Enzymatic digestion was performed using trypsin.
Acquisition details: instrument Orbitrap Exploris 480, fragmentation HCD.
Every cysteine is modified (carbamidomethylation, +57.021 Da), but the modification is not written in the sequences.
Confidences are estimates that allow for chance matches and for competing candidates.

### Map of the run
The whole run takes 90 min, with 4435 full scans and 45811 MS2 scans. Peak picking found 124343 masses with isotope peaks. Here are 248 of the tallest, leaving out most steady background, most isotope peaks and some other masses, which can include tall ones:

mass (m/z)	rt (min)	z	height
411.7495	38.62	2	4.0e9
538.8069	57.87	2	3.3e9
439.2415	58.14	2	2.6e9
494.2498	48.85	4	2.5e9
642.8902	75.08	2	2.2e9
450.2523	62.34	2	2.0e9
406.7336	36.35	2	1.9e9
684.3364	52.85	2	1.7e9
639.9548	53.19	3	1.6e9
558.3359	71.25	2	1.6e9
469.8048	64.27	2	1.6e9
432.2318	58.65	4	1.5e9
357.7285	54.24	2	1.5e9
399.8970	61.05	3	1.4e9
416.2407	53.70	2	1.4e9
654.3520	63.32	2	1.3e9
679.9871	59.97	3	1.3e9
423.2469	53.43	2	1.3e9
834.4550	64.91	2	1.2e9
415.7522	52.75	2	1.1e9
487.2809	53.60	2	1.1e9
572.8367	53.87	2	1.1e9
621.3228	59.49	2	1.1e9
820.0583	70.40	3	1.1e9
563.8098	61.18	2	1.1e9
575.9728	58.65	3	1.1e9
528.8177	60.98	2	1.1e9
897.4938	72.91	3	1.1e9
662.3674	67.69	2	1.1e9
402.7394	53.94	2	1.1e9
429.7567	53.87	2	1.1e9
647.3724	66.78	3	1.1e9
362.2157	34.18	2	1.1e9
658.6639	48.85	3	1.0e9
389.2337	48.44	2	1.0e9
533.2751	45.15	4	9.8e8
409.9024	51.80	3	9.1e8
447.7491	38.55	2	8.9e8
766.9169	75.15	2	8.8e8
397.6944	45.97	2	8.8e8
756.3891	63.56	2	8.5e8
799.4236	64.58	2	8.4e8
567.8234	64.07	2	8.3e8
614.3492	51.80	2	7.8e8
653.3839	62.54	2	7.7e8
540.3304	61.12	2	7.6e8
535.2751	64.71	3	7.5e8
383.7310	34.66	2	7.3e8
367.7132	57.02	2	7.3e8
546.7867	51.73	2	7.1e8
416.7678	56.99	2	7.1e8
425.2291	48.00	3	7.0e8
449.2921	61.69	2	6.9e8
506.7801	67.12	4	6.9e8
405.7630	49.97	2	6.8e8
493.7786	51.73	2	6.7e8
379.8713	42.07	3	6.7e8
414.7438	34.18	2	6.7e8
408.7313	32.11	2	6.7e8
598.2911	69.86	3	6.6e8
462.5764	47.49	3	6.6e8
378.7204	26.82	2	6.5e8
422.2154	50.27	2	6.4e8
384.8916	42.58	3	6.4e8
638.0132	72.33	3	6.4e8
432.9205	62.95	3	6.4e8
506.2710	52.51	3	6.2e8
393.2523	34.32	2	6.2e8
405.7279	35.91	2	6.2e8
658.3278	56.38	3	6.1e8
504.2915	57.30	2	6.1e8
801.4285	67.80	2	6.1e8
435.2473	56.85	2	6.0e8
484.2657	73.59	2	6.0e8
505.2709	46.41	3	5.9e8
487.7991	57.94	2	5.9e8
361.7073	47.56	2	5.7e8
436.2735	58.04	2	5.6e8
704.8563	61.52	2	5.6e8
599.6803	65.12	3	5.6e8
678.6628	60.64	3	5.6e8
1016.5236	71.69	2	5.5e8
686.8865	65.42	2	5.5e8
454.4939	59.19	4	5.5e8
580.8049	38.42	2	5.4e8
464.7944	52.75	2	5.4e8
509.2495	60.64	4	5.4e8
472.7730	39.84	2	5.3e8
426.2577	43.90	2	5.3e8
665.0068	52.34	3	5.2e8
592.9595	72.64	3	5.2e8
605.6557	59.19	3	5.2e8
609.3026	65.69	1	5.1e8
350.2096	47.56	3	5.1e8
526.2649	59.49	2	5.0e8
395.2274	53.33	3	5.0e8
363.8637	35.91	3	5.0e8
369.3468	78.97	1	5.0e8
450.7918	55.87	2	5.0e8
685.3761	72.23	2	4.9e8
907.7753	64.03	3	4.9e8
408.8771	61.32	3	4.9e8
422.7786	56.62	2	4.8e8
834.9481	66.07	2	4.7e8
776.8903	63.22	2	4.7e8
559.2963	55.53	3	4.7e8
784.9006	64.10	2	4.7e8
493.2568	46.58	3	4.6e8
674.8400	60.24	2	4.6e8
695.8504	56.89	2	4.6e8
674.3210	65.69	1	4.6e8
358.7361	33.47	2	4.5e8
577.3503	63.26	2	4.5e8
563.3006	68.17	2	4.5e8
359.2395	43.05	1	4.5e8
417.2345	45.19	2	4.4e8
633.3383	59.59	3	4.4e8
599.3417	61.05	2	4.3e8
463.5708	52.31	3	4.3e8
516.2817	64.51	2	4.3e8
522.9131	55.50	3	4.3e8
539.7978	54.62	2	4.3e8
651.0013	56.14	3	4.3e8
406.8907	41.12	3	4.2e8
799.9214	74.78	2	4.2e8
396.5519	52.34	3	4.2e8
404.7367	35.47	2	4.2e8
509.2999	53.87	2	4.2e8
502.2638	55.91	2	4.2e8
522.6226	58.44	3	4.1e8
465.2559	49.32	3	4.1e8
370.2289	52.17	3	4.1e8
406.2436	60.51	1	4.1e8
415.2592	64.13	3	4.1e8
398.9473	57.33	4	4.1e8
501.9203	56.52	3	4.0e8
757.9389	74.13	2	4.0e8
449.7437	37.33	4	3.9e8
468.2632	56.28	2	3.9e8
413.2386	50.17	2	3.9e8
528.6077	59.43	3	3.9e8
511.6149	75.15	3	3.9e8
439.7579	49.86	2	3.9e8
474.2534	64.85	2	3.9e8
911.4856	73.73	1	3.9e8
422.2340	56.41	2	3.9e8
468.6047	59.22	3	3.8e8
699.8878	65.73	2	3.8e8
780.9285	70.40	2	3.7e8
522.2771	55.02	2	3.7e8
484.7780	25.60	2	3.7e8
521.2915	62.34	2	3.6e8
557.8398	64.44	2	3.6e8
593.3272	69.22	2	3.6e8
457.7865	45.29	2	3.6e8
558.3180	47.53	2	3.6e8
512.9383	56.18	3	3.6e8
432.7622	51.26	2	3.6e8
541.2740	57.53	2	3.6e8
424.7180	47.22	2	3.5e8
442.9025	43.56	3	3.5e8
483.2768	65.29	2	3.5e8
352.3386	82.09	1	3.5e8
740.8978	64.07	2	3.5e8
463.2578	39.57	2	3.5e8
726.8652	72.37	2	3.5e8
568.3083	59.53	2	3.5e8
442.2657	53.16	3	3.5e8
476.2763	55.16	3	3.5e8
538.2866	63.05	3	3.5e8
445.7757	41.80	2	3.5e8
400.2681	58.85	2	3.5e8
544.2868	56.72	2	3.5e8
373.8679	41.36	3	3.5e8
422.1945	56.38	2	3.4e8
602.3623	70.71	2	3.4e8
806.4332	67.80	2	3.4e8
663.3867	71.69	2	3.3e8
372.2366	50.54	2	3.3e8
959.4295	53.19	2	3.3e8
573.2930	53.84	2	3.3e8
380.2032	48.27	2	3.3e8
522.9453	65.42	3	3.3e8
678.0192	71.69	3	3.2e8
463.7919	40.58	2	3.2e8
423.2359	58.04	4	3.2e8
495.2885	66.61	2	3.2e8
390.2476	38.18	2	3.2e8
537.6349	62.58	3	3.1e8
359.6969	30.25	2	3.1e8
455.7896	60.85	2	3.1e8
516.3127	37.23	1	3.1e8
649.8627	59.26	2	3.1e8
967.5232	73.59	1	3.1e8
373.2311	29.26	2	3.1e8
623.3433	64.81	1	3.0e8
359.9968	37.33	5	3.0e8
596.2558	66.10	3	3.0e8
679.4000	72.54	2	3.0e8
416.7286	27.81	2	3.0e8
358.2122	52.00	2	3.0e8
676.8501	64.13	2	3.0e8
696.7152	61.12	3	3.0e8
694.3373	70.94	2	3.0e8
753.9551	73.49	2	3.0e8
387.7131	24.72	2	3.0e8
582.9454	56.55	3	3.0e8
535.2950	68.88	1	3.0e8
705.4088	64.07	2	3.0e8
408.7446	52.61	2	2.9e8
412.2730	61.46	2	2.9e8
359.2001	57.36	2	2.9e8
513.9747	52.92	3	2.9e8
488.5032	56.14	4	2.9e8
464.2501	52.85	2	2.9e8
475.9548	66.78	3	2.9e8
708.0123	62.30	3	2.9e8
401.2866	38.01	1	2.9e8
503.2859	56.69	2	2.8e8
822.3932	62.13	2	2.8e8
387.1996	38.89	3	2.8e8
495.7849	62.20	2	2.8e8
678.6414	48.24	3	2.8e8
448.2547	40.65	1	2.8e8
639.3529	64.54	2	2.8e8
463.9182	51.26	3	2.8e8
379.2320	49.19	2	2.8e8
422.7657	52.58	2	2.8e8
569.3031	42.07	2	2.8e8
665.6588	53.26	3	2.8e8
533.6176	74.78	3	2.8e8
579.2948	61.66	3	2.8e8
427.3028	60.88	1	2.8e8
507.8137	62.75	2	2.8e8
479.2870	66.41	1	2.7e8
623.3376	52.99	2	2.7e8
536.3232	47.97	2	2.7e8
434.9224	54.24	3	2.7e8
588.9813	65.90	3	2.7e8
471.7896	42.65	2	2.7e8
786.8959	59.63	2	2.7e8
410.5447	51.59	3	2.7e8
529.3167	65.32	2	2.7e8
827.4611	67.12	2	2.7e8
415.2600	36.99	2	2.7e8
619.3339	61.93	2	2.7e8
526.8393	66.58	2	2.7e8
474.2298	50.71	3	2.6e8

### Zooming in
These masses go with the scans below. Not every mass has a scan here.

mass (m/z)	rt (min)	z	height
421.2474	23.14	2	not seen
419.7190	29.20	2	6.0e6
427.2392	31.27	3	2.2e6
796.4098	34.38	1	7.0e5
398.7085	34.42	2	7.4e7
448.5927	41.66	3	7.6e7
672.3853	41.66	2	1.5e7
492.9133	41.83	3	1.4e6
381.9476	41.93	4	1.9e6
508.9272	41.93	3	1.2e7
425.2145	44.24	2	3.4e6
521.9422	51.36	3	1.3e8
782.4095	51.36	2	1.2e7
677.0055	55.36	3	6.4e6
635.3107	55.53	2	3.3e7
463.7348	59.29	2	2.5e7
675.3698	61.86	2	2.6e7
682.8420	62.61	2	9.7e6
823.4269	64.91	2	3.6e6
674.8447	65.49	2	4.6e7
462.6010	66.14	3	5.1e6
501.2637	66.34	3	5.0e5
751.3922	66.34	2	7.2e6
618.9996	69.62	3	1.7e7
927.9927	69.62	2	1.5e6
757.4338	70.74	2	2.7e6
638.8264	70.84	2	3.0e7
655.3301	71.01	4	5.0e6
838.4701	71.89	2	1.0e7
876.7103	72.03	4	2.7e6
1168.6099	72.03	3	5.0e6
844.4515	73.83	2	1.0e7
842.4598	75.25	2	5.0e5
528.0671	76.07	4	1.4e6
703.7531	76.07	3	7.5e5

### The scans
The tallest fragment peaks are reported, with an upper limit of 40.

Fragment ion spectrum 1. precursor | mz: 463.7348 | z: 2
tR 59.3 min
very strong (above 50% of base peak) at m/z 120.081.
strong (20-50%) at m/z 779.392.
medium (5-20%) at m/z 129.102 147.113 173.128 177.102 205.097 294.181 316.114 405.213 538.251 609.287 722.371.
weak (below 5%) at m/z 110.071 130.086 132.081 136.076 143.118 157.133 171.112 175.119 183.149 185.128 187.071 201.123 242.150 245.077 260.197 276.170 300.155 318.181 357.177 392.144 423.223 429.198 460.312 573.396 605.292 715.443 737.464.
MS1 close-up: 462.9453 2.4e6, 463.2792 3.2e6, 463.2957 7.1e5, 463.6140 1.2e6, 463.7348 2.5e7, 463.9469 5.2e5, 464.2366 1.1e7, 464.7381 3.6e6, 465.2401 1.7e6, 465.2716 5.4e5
Leading candidate: FGLADEFK
Probability: 0.99
Interpreted peaks:
120.081  imm F
779.392  y7
609.287  y5
294.181  y2
129.102  y1-H2O
205.097  b2
722.371  y6
538.251  y4
177.102  a2
147.113  y1
316.114  int(ADE)
405.213  y3-H2O
423.223  y3
130.086  y1-NH3
245.077  int(DE)
187.071  int(AD)
143.118  int(GL-CO)
318.181  b3
171.112  int(GL)
276.170  y2-H2O
242.150  int(GLA)
357.177  int(GLAD)
185.128  int(LA)
300.155  int(LAD)
392.144  int(DEF)
429.198  int(LADE)
157.133  int(LA-CO)

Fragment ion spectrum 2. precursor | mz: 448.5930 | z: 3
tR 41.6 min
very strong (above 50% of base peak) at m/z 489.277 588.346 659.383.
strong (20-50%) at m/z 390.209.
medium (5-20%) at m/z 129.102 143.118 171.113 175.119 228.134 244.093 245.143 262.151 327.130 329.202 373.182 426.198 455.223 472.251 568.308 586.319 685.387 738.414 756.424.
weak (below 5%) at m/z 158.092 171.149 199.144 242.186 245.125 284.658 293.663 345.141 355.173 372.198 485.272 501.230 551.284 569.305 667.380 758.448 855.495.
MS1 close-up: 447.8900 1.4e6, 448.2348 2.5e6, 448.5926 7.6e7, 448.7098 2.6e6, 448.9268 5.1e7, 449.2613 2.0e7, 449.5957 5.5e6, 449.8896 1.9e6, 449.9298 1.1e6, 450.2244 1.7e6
Leading candidate: LKNETVAVVQSR
Probability: 0.98
Interpreted peaks:
489.277  y4
659.383  y6
588.346  y5
390.209  y3
143.118  int(VA-CO)
756.424  b7
175.119  y1
472.251  y4-NH3
586.319  b5
262.151  y2
373.182  y3-NH3
568.308  b5-H2O
685.387  b6
327.130  int(NET-H2O)
171.113  int(VA)
245.143  y4²⁺
228.134  int(VQ)
244.093  int(NE)
738.414  b7-H2O
284.658  b5-H2O²⁺
855.495  b8
171.149  int(VV-CO)
345.141  int(NET)
242.186  b2
758.448  y7
667.380  b6-H2O
293.663  b5²⁺
372.198  y3-H2O
158.092  y1-NH3
199.144  int(VV)
485.272  b4
245.125  y2-NH3

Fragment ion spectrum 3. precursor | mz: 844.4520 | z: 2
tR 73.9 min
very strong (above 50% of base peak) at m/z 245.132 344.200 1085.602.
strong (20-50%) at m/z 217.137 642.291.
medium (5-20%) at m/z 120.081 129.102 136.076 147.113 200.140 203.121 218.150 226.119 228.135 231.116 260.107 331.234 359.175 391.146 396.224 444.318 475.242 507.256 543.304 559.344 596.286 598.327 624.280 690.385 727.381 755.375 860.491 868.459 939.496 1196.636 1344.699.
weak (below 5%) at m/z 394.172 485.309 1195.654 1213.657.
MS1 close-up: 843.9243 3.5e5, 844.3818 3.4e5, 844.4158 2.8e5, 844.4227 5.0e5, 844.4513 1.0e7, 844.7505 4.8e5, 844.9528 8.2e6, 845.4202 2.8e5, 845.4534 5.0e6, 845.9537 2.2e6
Leading candidate: MLVMQPQGLMDIIAK
Probability: 0.99
Interpreted peaks:
1085.602  y10
245.132  b2
344.200  b3
217.137  a2
642.291  int(PQGLMD)
260.107  int(MQ)
1196.636  y11-NH3
860.491  y8
543.304  y10²⁺
1344.699  y12
359.175  int(VMQ)
231.116  int(VM)
203.121  int(VM-CO)
218.150  y2
690.385  y6
200.140  y2-H2O
226.119  int(QP)
147.113  y1
129.102  y1-H2O
444.318  y4
559.344  y5
475.242  b4
396.224  int(PQGL)
331.234  y3
598.327  y11-H2O²⁺
1195.654  y11-H2O
1213.657  y11

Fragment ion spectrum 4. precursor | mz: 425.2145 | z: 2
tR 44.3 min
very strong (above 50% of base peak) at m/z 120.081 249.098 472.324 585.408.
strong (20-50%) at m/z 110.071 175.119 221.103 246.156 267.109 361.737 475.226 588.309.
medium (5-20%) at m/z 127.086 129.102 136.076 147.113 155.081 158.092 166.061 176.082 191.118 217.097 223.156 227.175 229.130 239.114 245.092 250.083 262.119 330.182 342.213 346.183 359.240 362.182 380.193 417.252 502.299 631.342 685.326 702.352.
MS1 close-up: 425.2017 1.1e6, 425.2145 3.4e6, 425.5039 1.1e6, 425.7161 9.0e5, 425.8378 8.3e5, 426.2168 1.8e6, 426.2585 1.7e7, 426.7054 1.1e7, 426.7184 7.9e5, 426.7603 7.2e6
Leading candidate: FNIEGNR
Probability: 0.95
Interpreted peaks:
120.081  imm F
175.119  y1
588.309  y5
475.226  y4
346.183  y3
702.352  y6
262.119  b2
158.092  y1-NH3
685.326  y6-NH3
245.092  b2-NH3

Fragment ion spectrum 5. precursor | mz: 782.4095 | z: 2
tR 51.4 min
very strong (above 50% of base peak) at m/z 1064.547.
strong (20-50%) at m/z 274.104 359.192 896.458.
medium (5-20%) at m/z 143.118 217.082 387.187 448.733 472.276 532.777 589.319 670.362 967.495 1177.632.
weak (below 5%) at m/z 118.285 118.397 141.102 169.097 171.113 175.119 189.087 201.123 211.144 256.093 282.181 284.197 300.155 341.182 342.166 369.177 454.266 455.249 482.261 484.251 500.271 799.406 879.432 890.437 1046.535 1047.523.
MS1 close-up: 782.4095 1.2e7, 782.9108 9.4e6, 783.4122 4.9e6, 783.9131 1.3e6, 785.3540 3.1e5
Leading candidate: SEGILPAPESSHALR
Probability: 0.99
Interpreted peaks:
1064.547  y10
274.104  b3
896.458  y8
359.192  a4
387.187  b4
448.733  y8²⁺
1177.632  y11
532.777  y10²⁺
217.082  b2
967.495  y9
472.276  a5
589.319  y11²⁺
143.118  int(GI-CO)
670.362  y6
369.177  b4-H2O
482.261  b5-H2O
1047.523  y10-NH3
500.271  b5
169.097  int(PA)
484.251  y9²⁺
141.102  int(PA-CO)
189.087  a2
171.113  int(GI)
282.181  int(LPA)
211.144  int(LP)
799.406  y7
175.119  y1
1046.535  y10-H2O
284.197  int(GIL)
256.093  b3-H2O
879.432  y8-NH3
300.155  int(EGI)

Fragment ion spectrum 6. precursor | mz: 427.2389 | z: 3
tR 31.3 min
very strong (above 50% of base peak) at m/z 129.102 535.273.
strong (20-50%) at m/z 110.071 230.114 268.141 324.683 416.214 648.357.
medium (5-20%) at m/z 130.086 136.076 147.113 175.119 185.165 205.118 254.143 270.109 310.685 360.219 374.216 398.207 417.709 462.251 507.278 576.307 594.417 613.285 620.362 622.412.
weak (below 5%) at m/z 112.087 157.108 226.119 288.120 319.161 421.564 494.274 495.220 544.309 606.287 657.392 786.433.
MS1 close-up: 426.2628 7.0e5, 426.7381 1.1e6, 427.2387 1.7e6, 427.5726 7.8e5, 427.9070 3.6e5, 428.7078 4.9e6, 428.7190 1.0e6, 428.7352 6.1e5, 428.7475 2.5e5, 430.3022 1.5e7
Leading candidate: KLDHELKPGDK
Probability: 0.99
Interpreted peaks:
129.102  y1-H2O
110.071  imm H
416.214  y4
147.113  y1
130.086  y1-NH3
462.251  y8²⁺
398.207  y4-H2O
270.109  int(PGD)
576.307  y10²⁺
495.220  int(LDHE)
319.161  y3
421.564  parent-NH3³⁺
606.287  b5-NH3
544.309  y5
494.274  b4
657.392  y6
786.433  y7

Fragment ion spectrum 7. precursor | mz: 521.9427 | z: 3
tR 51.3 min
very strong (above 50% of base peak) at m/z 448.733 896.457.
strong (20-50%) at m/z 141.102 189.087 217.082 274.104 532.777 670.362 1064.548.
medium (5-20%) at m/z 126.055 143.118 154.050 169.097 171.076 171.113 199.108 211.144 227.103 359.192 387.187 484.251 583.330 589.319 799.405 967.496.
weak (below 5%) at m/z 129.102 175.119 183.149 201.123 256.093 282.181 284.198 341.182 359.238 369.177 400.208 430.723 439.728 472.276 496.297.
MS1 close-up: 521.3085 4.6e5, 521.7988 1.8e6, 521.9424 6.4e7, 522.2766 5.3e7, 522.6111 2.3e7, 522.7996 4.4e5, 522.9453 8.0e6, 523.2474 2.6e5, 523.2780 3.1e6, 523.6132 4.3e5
The same neutral mass as scan 5, in a different charge state and at about the same time. Recurring here: that scan's y7, y8, y8²⁺, y9, y9²⁺, y10, y10²⁺ and y11²⁺.
Leading candidate: SEGILPAPESSHALR
Probability: 0.99
Interpreted peaks:
448.733  y8²⁺
896.457  y8
274.104  b3
189.087  a2
217.082  b2
1064.548  y10
670.362  y6
532.777  y10²⁺
141.102  int(PA-CO)
169.097  int(PA)
484.251  y9²⁺
359.192  a4
967.496  y9
143.118  int(GI-CO)
799.405  y7
387.187  b4
589.319  y11²⁺
227.103  int(PE)
211.144  int(LP)
171.113  int(GI)
199.108  int(PE-CO)
583.330  y5
175.119  y1
282.181  int(LPA)
183.149  int(LP-CO)
359.238  y3
439.728  y8-H2O²⁺
496.297  y4
256.093  b3-H2O
369.177  b4-H2O
284.198  int(GIL)
400.208  y7²⁺

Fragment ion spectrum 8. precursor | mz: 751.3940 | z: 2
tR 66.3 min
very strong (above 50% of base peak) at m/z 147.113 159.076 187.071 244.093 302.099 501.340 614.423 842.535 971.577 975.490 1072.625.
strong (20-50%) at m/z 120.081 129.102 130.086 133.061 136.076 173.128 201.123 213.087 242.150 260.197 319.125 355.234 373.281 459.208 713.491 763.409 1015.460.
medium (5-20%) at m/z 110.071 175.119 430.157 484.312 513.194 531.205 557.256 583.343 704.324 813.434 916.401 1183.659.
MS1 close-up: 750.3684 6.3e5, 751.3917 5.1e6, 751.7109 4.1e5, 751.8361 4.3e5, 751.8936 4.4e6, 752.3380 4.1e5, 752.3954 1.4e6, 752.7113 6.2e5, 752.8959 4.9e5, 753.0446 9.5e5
Leading candidate: DADQTEEVIQLIK
Probability: 0.99
Interpreted peaks:
1072.625  y9
159.076  a2
187.071  b2
971.577  y8
147.113  y1
614.423  y5
842.535  y7
244.093  int(DQ)
501.340  y4
302.099  b3
713.491  y6
130.086  y1-NH3
129.102  y1-H2O
373.281  y3
260.197  y2
242.150  int(IQ)
355.234  int(IQL)
459.208  int(TEEV)
484.312  y4-NH3
531.205  b5
1183.659  y10-NH3
430.157  b4
513.194  b5-H2O

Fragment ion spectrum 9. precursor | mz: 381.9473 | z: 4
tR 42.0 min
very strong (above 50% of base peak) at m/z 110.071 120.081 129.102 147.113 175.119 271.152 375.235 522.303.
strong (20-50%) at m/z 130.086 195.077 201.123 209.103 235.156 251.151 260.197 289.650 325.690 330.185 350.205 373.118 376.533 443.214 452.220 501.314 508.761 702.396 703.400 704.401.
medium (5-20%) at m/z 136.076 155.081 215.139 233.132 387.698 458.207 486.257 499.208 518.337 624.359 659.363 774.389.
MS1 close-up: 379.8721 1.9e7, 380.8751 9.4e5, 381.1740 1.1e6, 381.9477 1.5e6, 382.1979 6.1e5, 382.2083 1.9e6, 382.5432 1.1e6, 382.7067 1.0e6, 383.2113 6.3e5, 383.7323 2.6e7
Leading candidate: RNPGEAEFHQALR
Probability: 0.90
Interpreted peaks:
120.081  imm F
110.071  imm H
175.119  y1
271.152  b2
624.359  y5
486.257  y8²⁺
Likely co-fragmented peptide: KIEDHFTVR (3+), giving y3 375.235, y4 522.303, y5 659.363, y6 774.389

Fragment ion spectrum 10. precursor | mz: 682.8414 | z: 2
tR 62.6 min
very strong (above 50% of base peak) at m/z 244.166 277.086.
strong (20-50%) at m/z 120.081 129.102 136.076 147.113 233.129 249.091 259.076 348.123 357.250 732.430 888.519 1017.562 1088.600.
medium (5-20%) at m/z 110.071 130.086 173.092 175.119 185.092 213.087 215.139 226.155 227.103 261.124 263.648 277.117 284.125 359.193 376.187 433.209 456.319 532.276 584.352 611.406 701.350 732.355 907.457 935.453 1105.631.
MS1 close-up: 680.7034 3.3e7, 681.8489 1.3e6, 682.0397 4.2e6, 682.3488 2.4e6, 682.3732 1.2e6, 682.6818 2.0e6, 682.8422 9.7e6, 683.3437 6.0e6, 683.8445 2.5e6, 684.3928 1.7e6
Leading candidate: M[Oxidation]EAEGVFEVLPK
Probability: 0.99
Interpreted peaks:
244.166  y2
277.086  b2
129.102  y1-H2O
249.091  a2
348.123  b3
120.081  imm F
147.113  y1
888.519  y8
357.250  y3
1088.600  y10
732.430  y6
1017.562  y9
259.076  b2-H2O
284.125  b3-CH4SO
376.187  int(VFE)
226.155  y2-H2O
277.117  int(FE)
433.209  int(EGVF)
213.087  b2-CH4SO
130.086  y1-NH3
456.319  y4

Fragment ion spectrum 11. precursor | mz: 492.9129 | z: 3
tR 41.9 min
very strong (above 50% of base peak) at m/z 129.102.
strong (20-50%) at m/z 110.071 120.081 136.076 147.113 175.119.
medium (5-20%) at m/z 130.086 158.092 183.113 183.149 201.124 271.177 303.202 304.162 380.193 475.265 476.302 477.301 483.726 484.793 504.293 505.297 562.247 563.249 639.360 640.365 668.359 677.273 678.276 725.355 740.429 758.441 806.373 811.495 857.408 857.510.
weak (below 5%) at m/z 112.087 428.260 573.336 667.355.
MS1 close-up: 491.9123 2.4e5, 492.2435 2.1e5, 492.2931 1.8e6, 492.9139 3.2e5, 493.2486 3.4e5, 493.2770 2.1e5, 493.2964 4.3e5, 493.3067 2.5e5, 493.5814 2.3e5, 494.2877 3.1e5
Leading candidate: EVEEKQEVEMVK
Probability: 0.60
Interpreted peaks:
129.102  y1-H2O
147.113  y1
130.086  y1-NH3
201.124  a2
725.355  b6-H2O

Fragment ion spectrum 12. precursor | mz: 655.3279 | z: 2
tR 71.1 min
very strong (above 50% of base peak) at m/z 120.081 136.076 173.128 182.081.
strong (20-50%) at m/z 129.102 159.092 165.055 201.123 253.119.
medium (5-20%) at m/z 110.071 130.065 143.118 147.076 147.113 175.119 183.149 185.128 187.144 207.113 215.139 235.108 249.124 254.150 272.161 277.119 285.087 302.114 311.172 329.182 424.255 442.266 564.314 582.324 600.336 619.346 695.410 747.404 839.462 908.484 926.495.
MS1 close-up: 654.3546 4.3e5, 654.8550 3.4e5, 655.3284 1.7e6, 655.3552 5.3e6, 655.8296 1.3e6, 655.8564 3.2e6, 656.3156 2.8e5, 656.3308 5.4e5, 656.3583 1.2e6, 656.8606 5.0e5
Leading candidate: WDFIEPVEFK
Probability: 0.55
Interpreted peaks:
120.081  imm F
129.102  y1-H2O
159.092  imm W
619.346  y5
147.113  y1
302.114  b2

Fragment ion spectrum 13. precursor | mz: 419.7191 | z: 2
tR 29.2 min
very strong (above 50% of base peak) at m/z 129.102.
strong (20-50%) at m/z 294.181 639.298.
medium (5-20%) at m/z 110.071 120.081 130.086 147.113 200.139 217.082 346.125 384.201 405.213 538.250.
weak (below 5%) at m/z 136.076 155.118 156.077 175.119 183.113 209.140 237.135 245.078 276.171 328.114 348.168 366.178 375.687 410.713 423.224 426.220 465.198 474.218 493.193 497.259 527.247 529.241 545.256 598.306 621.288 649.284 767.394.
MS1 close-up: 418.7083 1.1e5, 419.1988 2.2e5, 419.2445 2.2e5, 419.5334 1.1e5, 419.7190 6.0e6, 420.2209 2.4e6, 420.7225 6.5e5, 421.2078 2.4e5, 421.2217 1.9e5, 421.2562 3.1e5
Leading candidate: AKTDEFK
Probability: 0.99
Interpreted peaks:
129.102  y1-H2O
639.298  y5
294.181  y2
147.113  y1
346.125  int(TDE)
200.139  b2
130.086  y1-NH3
217.082  int(TD)
538.250  y4
120.081  imm F
384.201  y6²⁺
405.213  y3-H2O
423.224  y3
375.687  y6-NH3²⁺
621.288  y5-H2O
767.394  y6
183.113  b2-NH3
410.713  parent-H2O²⁺
276.171  y2-H2O
245.078  int(DE)
493.193  int(TDEF)
328.114  int(TDE-H2O)
474.218  int(KTDE)
527.247  b5-H2O
545.256  b5

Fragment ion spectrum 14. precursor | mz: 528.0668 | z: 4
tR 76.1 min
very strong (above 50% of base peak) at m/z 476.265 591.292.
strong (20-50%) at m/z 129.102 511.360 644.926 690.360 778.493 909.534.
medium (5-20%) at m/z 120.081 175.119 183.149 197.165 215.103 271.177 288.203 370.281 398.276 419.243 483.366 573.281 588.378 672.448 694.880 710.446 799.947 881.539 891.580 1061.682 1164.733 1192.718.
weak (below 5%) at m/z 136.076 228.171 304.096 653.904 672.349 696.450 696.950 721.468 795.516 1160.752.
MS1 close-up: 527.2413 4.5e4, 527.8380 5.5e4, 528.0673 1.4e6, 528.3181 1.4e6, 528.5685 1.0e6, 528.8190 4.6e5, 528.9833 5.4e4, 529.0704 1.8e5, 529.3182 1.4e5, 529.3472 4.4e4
Leading candidate: KVGLIPILRAGLGMVDGMLR
Probability: 0.99
Interpreted peaks:
591.292  y5
476.265  y4
644.926  b13²⁺
511.360  b5
690.360  y6
175.119  y1
710.446  b14²⁺
483.366  a5
288.203  y2
398.276  b4
799.947  y15²⁺
271.177  y2-NH3
573.281  y5-H2O
694.880  y13²⁺
215.103  int(VD)
419.243  y3
370.281  a4
228.171  b2
672.349  y6-H2O
304.096  int(DGM)

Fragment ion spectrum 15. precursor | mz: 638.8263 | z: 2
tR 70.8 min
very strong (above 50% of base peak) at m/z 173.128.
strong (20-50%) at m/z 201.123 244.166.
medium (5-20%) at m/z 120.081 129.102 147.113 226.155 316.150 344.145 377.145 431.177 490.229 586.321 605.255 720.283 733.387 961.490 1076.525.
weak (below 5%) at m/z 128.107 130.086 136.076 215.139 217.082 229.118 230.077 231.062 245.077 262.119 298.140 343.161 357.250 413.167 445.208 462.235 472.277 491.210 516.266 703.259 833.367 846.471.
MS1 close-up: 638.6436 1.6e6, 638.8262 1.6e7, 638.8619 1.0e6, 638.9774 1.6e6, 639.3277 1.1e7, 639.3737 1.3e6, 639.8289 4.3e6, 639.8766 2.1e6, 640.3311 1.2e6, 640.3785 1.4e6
Leading candidate: SLDDLFNDIPK
Probability: 0.99
Interpreted peaks:
173.128  a2
244.166  y2
201.123  b2
1076.525  y9
377.145  int(FND)
733.387  y6
344.145  int(LDD)
120.081  imm F
490.229  int(DLFN)
316.150  b3
431.177  b4
129.102  y1-H2O
147.113  y1
961.490  y8
586.321  y5
226.155  y2-H2O
846.471  y7
357.250  y3
413.167  b4-H2O
229.118  int(LD)
491.210  int(DDLF)
230.077  int(ND)
231.062  int(DD)
472.277  y4
262.119  int(FN)
343.161  int(NDI)
298.140  b3-H2O
130.086  y1-NH3

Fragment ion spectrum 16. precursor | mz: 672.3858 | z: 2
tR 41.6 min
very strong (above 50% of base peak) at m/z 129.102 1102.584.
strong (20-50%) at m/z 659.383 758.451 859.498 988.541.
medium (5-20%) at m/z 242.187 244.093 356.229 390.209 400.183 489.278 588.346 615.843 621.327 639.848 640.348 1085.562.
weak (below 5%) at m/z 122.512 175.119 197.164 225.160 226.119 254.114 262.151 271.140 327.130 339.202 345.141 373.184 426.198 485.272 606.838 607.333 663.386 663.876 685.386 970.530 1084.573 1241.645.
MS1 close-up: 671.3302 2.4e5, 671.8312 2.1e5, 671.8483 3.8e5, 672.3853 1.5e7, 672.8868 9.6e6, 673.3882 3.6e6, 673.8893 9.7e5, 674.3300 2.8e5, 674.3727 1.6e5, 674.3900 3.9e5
Same neutral mass as scan 2, at another charge and at about the same time. Recurring here: scan 2's b6, y1, y2, y3, y4, y5, y6 and y7.
Leading candidate: LKNETVAVVQSR
Probability: 0.99
Interpreted peaks:
1102.584  y10
659.383  y6
859.498  y8
758.451  y7
988.541  y9
242.187  b2
615.843  y11²⁺
588.346  y5
489.278  y4
356.229  b3
1085.562  y10-NH3
390.209  y3
244.093  int(NE)
175.119  y1
1084.573  y10-H2O
607.333  y11-NH3²⁺
327.130  int(NET-H2O)
663.876  parent-NH3²⁺
485.272  b4
970.530  y9-H2O
225.160  b2-NH3
262.151  y2
345.141  int(NET)
685.386  b6
339.202  b3-NH3
606.838  y11-H2O²⁺
663.386  parent-H2O²⁺
373.184  y3-NH3

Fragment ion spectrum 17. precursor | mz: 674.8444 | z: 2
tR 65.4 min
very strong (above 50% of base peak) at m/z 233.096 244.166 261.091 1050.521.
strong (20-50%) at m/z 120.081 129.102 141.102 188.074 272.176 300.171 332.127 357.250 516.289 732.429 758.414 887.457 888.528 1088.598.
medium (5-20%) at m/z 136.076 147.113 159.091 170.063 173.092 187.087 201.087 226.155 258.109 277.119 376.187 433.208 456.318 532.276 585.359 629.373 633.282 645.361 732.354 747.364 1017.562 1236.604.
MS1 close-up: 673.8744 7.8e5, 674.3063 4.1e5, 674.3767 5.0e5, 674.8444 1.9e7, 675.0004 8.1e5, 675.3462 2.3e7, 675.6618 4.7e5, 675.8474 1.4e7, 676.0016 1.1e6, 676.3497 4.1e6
Relative to scan 10, the neutral mass is about 15.99 Da lighter. Shared peaks include scan 10's y1, y2, y3, y4, y6, y9 and y10. Moved by the same mass: that scan's b2 to 261.091, b3 to 332.127.
Leading candidate: MEAEGVFEVLPK
Probability: 0.99
Interpreted peaks:
261.091  b2
233.096  a2
244.166  y2
332.127  b3
1088.598  y10
732.429  y6
357.250  y3
120.081  imm F
129.102  y1-H2O
376.187  int(VFE)
201.087  int(EA)
147.113  y1
277.119  int(FE)
1017.562  y9
433.208  int(EGVF)
173.092  int(EA-CO)
258.109  int(AEG)
456.318  y4
226.155  y2-H2O
585.359  y5

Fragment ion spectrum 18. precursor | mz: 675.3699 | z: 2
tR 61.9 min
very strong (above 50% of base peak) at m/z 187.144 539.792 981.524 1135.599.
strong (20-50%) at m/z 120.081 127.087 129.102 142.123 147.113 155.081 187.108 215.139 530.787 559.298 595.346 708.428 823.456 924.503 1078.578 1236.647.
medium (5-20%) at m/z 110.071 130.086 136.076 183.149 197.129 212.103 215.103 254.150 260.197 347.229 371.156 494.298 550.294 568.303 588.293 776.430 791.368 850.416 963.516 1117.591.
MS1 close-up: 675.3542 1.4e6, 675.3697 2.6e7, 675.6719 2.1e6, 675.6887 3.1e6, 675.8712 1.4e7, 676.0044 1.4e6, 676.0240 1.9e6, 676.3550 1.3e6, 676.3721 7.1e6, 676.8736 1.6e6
Leading candidate: ITGPGTDLTFSIK
Probability: 0.99
Interpreted peaks:
539.792  y10²⁺
981.524  y9
1135.599  y11
187.144  a2
823.456  y7
127.087  int(GP-CO)
530.787  y10-H2O²⁺
215.139  b2
155.081  int(GP)
924.503  y8
1078.578  y10
147.113  y1
595.346  y5
129.102  y1-H2O
708.428  y6
559.298  y11-H2O²⁺
1236.647  y12
120.081  imm F
568.303  y11²⁺
494.298  y4
197.129  b2-H2O
130.086  y1-NH3
347.229  y3
254.150  b3-H2O
371.156  int(PGTD)
212.103  int(GPG)
963.516  y9-H2O
1117.591  y11-H2O
260.197  y2

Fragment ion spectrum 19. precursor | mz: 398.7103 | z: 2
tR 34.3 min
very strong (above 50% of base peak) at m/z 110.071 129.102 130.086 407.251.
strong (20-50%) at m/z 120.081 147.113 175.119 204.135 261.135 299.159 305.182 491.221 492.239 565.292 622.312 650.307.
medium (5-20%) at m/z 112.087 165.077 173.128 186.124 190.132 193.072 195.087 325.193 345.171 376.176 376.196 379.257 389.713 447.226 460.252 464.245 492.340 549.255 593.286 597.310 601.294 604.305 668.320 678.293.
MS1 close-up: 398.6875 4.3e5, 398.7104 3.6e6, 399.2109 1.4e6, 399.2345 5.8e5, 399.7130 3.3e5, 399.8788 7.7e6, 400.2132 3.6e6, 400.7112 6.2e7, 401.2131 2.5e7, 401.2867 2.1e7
Leading candidate: RMGFTGK
Probability: 0.95
Interpreted peaks:
129.102  y1-H2O
130.086  y1-NH3
147.113  y1
204.135  y2
650.307  b6
492.239  b4
565.292  a5
305.182  y3
120.081  imm F
622.312  a6
464.245  a4
593.286  b5
186.124  y2-H2O
112.087  imm R-NH3
345.171  b3

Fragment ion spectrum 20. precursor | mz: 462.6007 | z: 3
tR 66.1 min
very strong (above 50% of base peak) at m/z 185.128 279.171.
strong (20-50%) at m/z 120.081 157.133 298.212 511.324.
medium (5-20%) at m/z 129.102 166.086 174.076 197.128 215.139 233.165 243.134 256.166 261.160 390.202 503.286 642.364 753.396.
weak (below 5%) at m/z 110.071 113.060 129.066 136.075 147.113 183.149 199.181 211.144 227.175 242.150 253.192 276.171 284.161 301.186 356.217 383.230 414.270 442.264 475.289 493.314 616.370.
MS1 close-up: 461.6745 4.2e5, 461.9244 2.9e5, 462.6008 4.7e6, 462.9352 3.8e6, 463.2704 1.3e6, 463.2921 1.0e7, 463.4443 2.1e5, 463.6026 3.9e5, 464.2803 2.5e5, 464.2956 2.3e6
Leading candidate: no peptide assigned

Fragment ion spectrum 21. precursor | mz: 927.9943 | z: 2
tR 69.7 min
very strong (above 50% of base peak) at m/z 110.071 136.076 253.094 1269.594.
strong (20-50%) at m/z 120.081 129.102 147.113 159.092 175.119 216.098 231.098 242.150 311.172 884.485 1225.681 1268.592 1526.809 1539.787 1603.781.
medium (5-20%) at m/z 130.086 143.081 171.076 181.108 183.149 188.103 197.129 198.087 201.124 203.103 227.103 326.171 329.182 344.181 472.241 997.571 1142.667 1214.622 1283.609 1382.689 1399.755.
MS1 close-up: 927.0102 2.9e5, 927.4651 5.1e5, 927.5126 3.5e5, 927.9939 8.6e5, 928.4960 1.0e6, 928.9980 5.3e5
Leading candidate: NTISDVDLITESLGHIK
Probability: 0.90
Interpreted peaks:
110.071  imm H
216.098  b2
129.102  y1-H2O
884.485  y8
1225.681  y11
1526.809  y14
147.113  y1
311.172  b3-H2O
997.571  y9
198.087  b2-H2O
344.181  int(ITE)
188.103  a2
329.182  b3
326.171  int(ITE-H2O)
130.086  y1-NH3

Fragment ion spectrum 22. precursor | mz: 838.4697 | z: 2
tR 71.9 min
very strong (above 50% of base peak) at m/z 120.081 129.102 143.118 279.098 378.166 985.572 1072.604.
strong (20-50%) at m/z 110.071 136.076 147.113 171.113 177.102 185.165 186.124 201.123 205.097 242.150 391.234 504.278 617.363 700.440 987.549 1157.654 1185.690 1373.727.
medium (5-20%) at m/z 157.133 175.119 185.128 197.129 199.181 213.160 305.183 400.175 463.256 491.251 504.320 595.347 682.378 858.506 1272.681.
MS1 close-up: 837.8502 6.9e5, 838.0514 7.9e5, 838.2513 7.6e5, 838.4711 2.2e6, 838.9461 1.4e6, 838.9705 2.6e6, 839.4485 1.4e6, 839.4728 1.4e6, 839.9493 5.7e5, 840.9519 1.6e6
Leading candidate: YDVILSPTSPVLPFK
Probability: 0.99
Interpreted peaks:
378.166  b3
129.102  y1-H2O
120.081  imm F
1072.604  y10
985.572  y9
279.098  b2
391.234  y3
136.076  imm Y
1185.690  y11
201.123  int(LS)
147.113  y1
700.440  y6
185.165  int(VI-CO)
491.251  b4
213.160  int(VI)
197.129  int(PV)
595.347  int(PTSPVL)
504.320  y4
463.256  a4

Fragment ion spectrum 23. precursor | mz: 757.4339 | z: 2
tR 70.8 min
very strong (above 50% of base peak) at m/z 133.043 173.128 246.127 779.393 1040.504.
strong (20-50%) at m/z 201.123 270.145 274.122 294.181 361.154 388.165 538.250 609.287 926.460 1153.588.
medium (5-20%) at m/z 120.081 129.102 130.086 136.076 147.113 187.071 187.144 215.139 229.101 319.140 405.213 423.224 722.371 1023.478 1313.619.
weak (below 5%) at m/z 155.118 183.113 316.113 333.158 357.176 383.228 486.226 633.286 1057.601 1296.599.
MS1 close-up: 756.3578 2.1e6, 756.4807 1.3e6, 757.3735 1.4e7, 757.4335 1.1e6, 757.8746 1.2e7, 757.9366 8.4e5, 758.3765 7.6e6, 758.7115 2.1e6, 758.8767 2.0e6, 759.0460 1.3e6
Leading candidate: TILESDLIINLGGR
Probability: 0.40
Interpreted peaks:
215.139  b2
187.144  a2
1057.601  y10
Likely co-fragmented peptide: SICLNFGLADEFK (2+), giving y1 147.113, b2 201.123, y2 294.181, b3 361.154, y3 423.224, y4 538.250, y5 609.287, y6 722.371, y7 779.393, y8 926.460, y9 1040.504, y10 1153.588, y11 1313.619

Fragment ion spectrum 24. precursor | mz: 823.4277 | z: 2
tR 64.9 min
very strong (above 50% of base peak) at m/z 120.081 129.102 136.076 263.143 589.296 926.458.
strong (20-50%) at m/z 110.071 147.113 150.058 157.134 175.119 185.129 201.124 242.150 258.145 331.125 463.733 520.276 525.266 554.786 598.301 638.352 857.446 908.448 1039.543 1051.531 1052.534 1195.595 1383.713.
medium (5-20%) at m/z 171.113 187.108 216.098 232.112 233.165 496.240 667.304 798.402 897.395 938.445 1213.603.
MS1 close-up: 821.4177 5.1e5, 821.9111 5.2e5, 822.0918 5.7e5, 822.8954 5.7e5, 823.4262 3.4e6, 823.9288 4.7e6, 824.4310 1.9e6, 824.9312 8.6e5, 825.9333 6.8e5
Leading candidate: EGSKPGELQISSVALM
Probability: 0.90
Interpreted peaks:
926.458  b9
589.296  y6-H2O
263.143  y2
185.129  int(AL)
1195.595  b12-H2O
157.134  int(AL-CO)
150.058  y1
463.733  b9²⁺
908.448  b9-H2O
520.276  y5
525.266  int(PGELQ)
598.301  b12-H2O²⁺
1039.543  b10
554.786  b11-H2O²⁺
1383.713  b14
201.124  int(IS)
638.352  int(PGELQI)
242.150  int(LQ)
258.145  int(SVA)
187.108  int(SV)
798.402  b8
667.304  b7-H2O
1213.603  b12
171.113  int(VA)

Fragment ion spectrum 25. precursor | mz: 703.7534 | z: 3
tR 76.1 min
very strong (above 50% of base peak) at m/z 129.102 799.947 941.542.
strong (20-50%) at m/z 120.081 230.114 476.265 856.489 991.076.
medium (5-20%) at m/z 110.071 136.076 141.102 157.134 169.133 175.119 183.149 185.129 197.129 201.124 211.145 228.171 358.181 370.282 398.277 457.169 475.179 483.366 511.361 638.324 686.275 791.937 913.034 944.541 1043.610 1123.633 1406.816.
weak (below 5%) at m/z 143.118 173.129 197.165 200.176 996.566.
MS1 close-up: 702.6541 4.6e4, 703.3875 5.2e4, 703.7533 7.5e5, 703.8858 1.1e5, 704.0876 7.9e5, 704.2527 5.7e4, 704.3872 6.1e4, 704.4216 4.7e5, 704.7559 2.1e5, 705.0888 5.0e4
The same neutral mass as scan 14, in a different charge state and at about the same time. Recurring here: that scan's b2, b4, b5, y1, y4 and y15²⁺.
Leading candidate: KVGLIPILRAGLGMVDGMLR
Probability: 0.90
Interpreted peaks:
941.542  y18²⁺
799.947  y15²⁺
991.076  y19²⁺
476.265  y4
856.489  y16²⁺
483.366  a5
175.119  y1
370.282  a4
511.361  b5
211.145  b2-NH3
913.034  y17²⁺
228.171  b2
398.277  b4
200.176  a2

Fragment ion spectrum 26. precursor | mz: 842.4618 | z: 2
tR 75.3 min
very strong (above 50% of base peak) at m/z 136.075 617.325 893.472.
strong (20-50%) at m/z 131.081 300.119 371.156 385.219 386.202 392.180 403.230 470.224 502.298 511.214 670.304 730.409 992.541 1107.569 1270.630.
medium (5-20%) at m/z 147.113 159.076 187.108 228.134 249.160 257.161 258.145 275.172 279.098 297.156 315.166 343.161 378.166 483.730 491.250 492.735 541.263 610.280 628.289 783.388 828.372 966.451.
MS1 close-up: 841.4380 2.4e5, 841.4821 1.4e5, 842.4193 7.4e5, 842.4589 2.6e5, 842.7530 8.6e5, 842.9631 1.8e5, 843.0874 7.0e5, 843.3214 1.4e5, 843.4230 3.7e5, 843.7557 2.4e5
Leading candidate: unassigned

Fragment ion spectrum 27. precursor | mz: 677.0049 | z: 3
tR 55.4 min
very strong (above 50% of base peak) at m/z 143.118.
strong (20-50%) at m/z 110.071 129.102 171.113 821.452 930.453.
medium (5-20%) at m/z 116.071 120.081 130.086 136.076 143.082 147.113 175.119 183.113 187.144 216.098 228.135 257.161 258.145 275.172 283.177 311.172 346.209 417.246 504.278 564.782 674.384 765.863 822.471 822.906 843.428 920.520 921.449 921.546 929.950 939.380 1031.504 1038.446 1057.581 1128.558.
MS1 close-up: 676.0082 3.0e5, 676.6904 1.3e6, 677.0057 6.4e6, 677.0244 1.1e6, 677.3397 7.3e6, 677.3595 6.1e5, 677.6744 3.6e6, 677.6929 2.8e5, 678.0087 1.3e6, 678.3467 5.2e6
Leading candidate: no confident match

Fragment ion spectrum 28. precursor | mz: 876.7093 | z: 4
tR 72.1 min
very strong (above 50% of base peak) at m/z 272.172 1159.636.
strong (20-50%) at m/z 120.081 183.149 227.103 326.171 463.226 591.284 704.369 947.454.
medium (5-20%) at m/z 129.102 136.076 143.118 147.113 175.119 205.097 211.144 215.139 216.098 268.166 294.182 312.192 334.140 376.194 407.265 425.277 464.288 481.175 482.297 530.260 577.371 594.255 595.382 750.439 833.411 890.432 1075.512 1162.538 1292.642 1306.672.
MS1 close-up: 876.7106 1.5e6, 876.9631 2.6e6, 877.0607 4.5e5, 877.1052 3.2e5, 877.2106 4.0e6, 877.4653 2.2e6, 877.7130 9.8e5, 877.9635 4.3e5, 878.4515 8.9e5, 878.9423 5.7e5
Leading candidate: GIPITLPEVPAQESVIFHAGTALSQGGELQSSGGR
Probability: 0.90
Interpreted peaks:
947.454  y10
463.226  y5
591.284  y6
227.103  int(PE)
704.369  y7
120.081  imm F
326.171  int(PEV)
183.149  int(IP-CO)
1292.642  y26²⁺
890.432  y9
294.182  int(PIT-H2O)
312.192  int(PIT)
211.144  int(IP)
577.371  b6-H2O
482.297  b5
425.277  int(IPIT)
143.118  a2
1162.538  y12
464.288  b5-H2O
595.382  b6
376.194  y4
1075.512  y11
268.166  b3
175.119  y1
833.411  y8
215.139  int(IT)
216.098  int(SQ)

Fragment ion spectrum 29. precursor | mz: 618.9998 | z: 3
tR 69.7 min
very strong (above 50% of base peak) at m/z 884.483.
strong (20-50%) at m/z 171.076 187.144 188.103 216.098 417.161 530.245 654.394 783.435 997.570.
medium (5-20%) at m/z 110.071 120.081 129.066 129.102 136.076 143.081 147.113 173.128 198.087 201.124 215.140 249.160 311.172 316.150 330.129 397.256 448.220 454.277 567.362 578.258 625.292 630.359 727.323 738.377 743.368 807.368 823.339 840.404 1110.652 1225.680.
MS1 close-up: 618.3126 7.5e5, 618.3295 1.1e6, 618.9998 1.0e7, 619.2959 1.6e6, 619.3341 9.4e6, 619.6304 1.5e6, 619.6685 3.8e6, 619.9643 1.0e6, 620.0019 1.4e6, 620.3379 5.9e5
Same neutral mass as scan 21, in a different charge state and at about the same time. Recurring here: that scan's b2, y1, y8, y9 and y11.
Leading candidate: NTISDVDLITESLGHIK
Probability: 0.99
Interpreted peaks:
884.483  y8
188.103  a2
997.570  y9
654.394  y6
216.098  b2
417.161  int(SDVD)
783.435  y7
187.144  int(TI-CO)
454.277  y4
1225.680  y11
198.087  b2-H2O
311.172  b3-H2O
397.256  y3
201.124  int(IS)
110.071  imm H
316.150  int(ISD)
1110.652  y10
567.362  y5
129.102  y1-H2O
727.323  b7-H2O
215.140  int(TI)
147.113  y1
173.128  int(IS-CO)
840.404  b8-H2O
330.129  int(DVD)

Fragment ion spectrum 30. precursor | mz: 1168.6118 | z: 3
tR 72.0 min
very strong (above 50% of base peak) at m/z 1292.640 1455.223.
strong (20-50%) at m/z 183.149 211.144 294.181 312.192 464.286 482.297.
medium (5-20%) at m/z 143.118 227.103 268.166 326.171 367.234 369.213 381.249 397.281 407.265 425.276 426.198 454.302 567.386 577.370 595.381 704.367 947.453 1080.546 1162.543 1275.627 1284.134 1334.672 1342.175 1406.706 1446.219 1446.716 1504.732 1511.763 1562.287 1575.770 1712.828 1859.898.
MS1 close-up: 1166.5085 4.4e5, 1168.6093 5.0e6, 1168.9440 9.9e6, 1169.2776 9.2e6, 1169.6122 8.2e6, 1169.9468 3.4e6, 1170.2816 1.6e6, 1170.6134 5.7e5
The same neutral mass as scan 28, at another charge and at about the same time. Shared peaks include that scan's b3, b5, b6, y7, y10, y12 and y26²⁺.
Leading candidate: GIPITLPEVPAQESVIFHAGTALSQGGELQSSGGR
Probability: 0.90
Interpreted peaks:
1455.223  y29²⁺
1292.640  y26²⁺
312.192  int(PIT)
183.149  int(IP-CO)
294.181  int(PIT-H2O)
211.144  int(IP)
482.297  b5
464.286  b5-H2O
268.166  b3
425.276  int(IPIT)
577.370  b6-H2O
227.103  int(PE)
326.171  int(PEV)
1504.732  y16
1446.716  y29-NH3²⁺
1162.543  y12
1575.770  y17
1342.175  y27²⁺
595.381  b6
1562.287  y31²⁺
1712.828  y18
947.453  y10
1511.763  y30²⁺
143.118  a2
454.302  a5
567.386  a6
1406.706  y28²⁺
381.249  b4
1275.627  y13
1284.134  y26-NH3²⁺
426.198  int(PAQE)
1859.898  y19
1446.219  y29-H2O²⁺
704.367  y7

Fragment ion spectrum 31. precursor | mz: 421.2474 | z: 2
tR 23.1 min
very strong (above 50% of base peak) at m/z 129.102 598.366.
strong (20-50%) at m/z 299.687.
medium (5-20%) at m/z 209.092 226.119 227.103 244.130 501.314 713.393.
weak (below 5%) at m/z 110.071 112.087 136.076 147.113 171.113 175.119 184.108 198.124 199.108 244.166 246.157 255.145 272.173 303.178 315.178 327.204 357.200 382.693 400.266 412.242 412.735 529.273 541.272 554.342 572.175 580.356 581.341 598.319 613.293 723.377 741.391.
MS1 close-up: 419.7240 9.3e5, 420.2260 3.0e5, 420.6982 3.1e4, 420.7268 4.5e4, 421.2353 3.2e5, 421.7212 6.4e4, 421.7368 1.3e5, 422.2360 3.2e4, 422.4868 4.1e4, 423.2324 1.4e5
Leading candidate: KDPTKPR
Probability: 0.99
Interpreted peaks:
598.366  y5
299.687  y5²⁺
713.393  y6
226.119  b2-H2O
244.130  b2
501.314  y4
227.103  b2-NH3
272.173  y2
400.266  y3
412.735  parent-NH3²⁺
581.341  y5-NH3
175.119  y1
199.108  int(PT)
580.356  y5-H2O
357.200  y6²⁺
412.242  parent-H2O²⁺
255.145  y2-NH3
171.113  int(PT-CO)
327.204  int(PTK)
112.087  imm R-NH3

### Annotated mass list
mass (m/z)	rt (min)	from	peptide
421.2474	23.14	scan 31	KDPTKPR
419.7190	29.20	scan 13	AKTDEFK
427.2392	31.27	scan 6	KLDHELKPGDK
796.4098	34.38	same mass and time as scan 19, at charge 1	RMGFTGK
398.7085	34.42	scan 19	RMGFTGK
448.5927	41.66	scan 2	LKNETVAVVQSR
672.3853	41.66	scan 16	LKNETVAVVQSR
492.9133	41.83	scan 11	EVEEKQEVEMVK (uncertain)
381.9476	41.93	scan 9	RNPGEAEFHQALR
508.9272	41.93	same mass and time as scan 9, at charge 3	RNPGEAEFHQALR
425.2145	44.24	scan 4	FNIEGNR
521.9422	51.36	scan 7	SEGILPAPESSHALR
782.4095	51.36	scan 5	SEGILPAPESSHALR
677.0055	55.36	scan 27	unknown
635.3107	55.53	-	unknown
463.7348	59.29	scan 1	FGLADEFK
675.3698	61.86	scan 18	ITGPGTDLTFSIK
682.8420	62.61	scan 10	M[Oxidation]EAEGVFEVLPK
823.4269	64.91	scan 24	EGSKPGELQISSVALM
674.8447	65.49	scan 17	MEAEGVFEVLPK
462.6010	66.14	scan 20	unknown
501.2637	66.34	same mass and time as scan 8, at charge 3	DADQTEEVIQLIK
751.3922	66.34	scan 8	DADQTEEVIQLIK
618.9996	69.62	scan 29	NTISDVDLITESLGHIK
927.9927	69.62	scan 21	NTISDVDLITESLGHIK
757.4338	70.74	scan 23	TILESDLIINLGGR (only a guess)
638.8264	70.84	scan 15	SLDDLFNDIPK
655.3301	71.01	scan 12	WDFIEPVEFK (uncertain)
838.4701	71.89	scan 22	YDVILSPTSPVLPFK
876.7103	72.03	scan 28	GIPITLPEVPAQESVIFHAGTALSQGGELQSSGGR
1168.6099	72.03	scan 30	GIPITLPEVPAQESVIFHAGTALSQGGELQSSGGR
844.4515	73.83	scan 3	MLVMQPQGLMDIIAK
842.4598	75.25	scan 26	unknown
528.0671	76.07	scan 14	KVGLIPILRAGLGMVDGMLR
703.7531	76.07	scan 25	KVGLIPILRAGLGMVDGMLR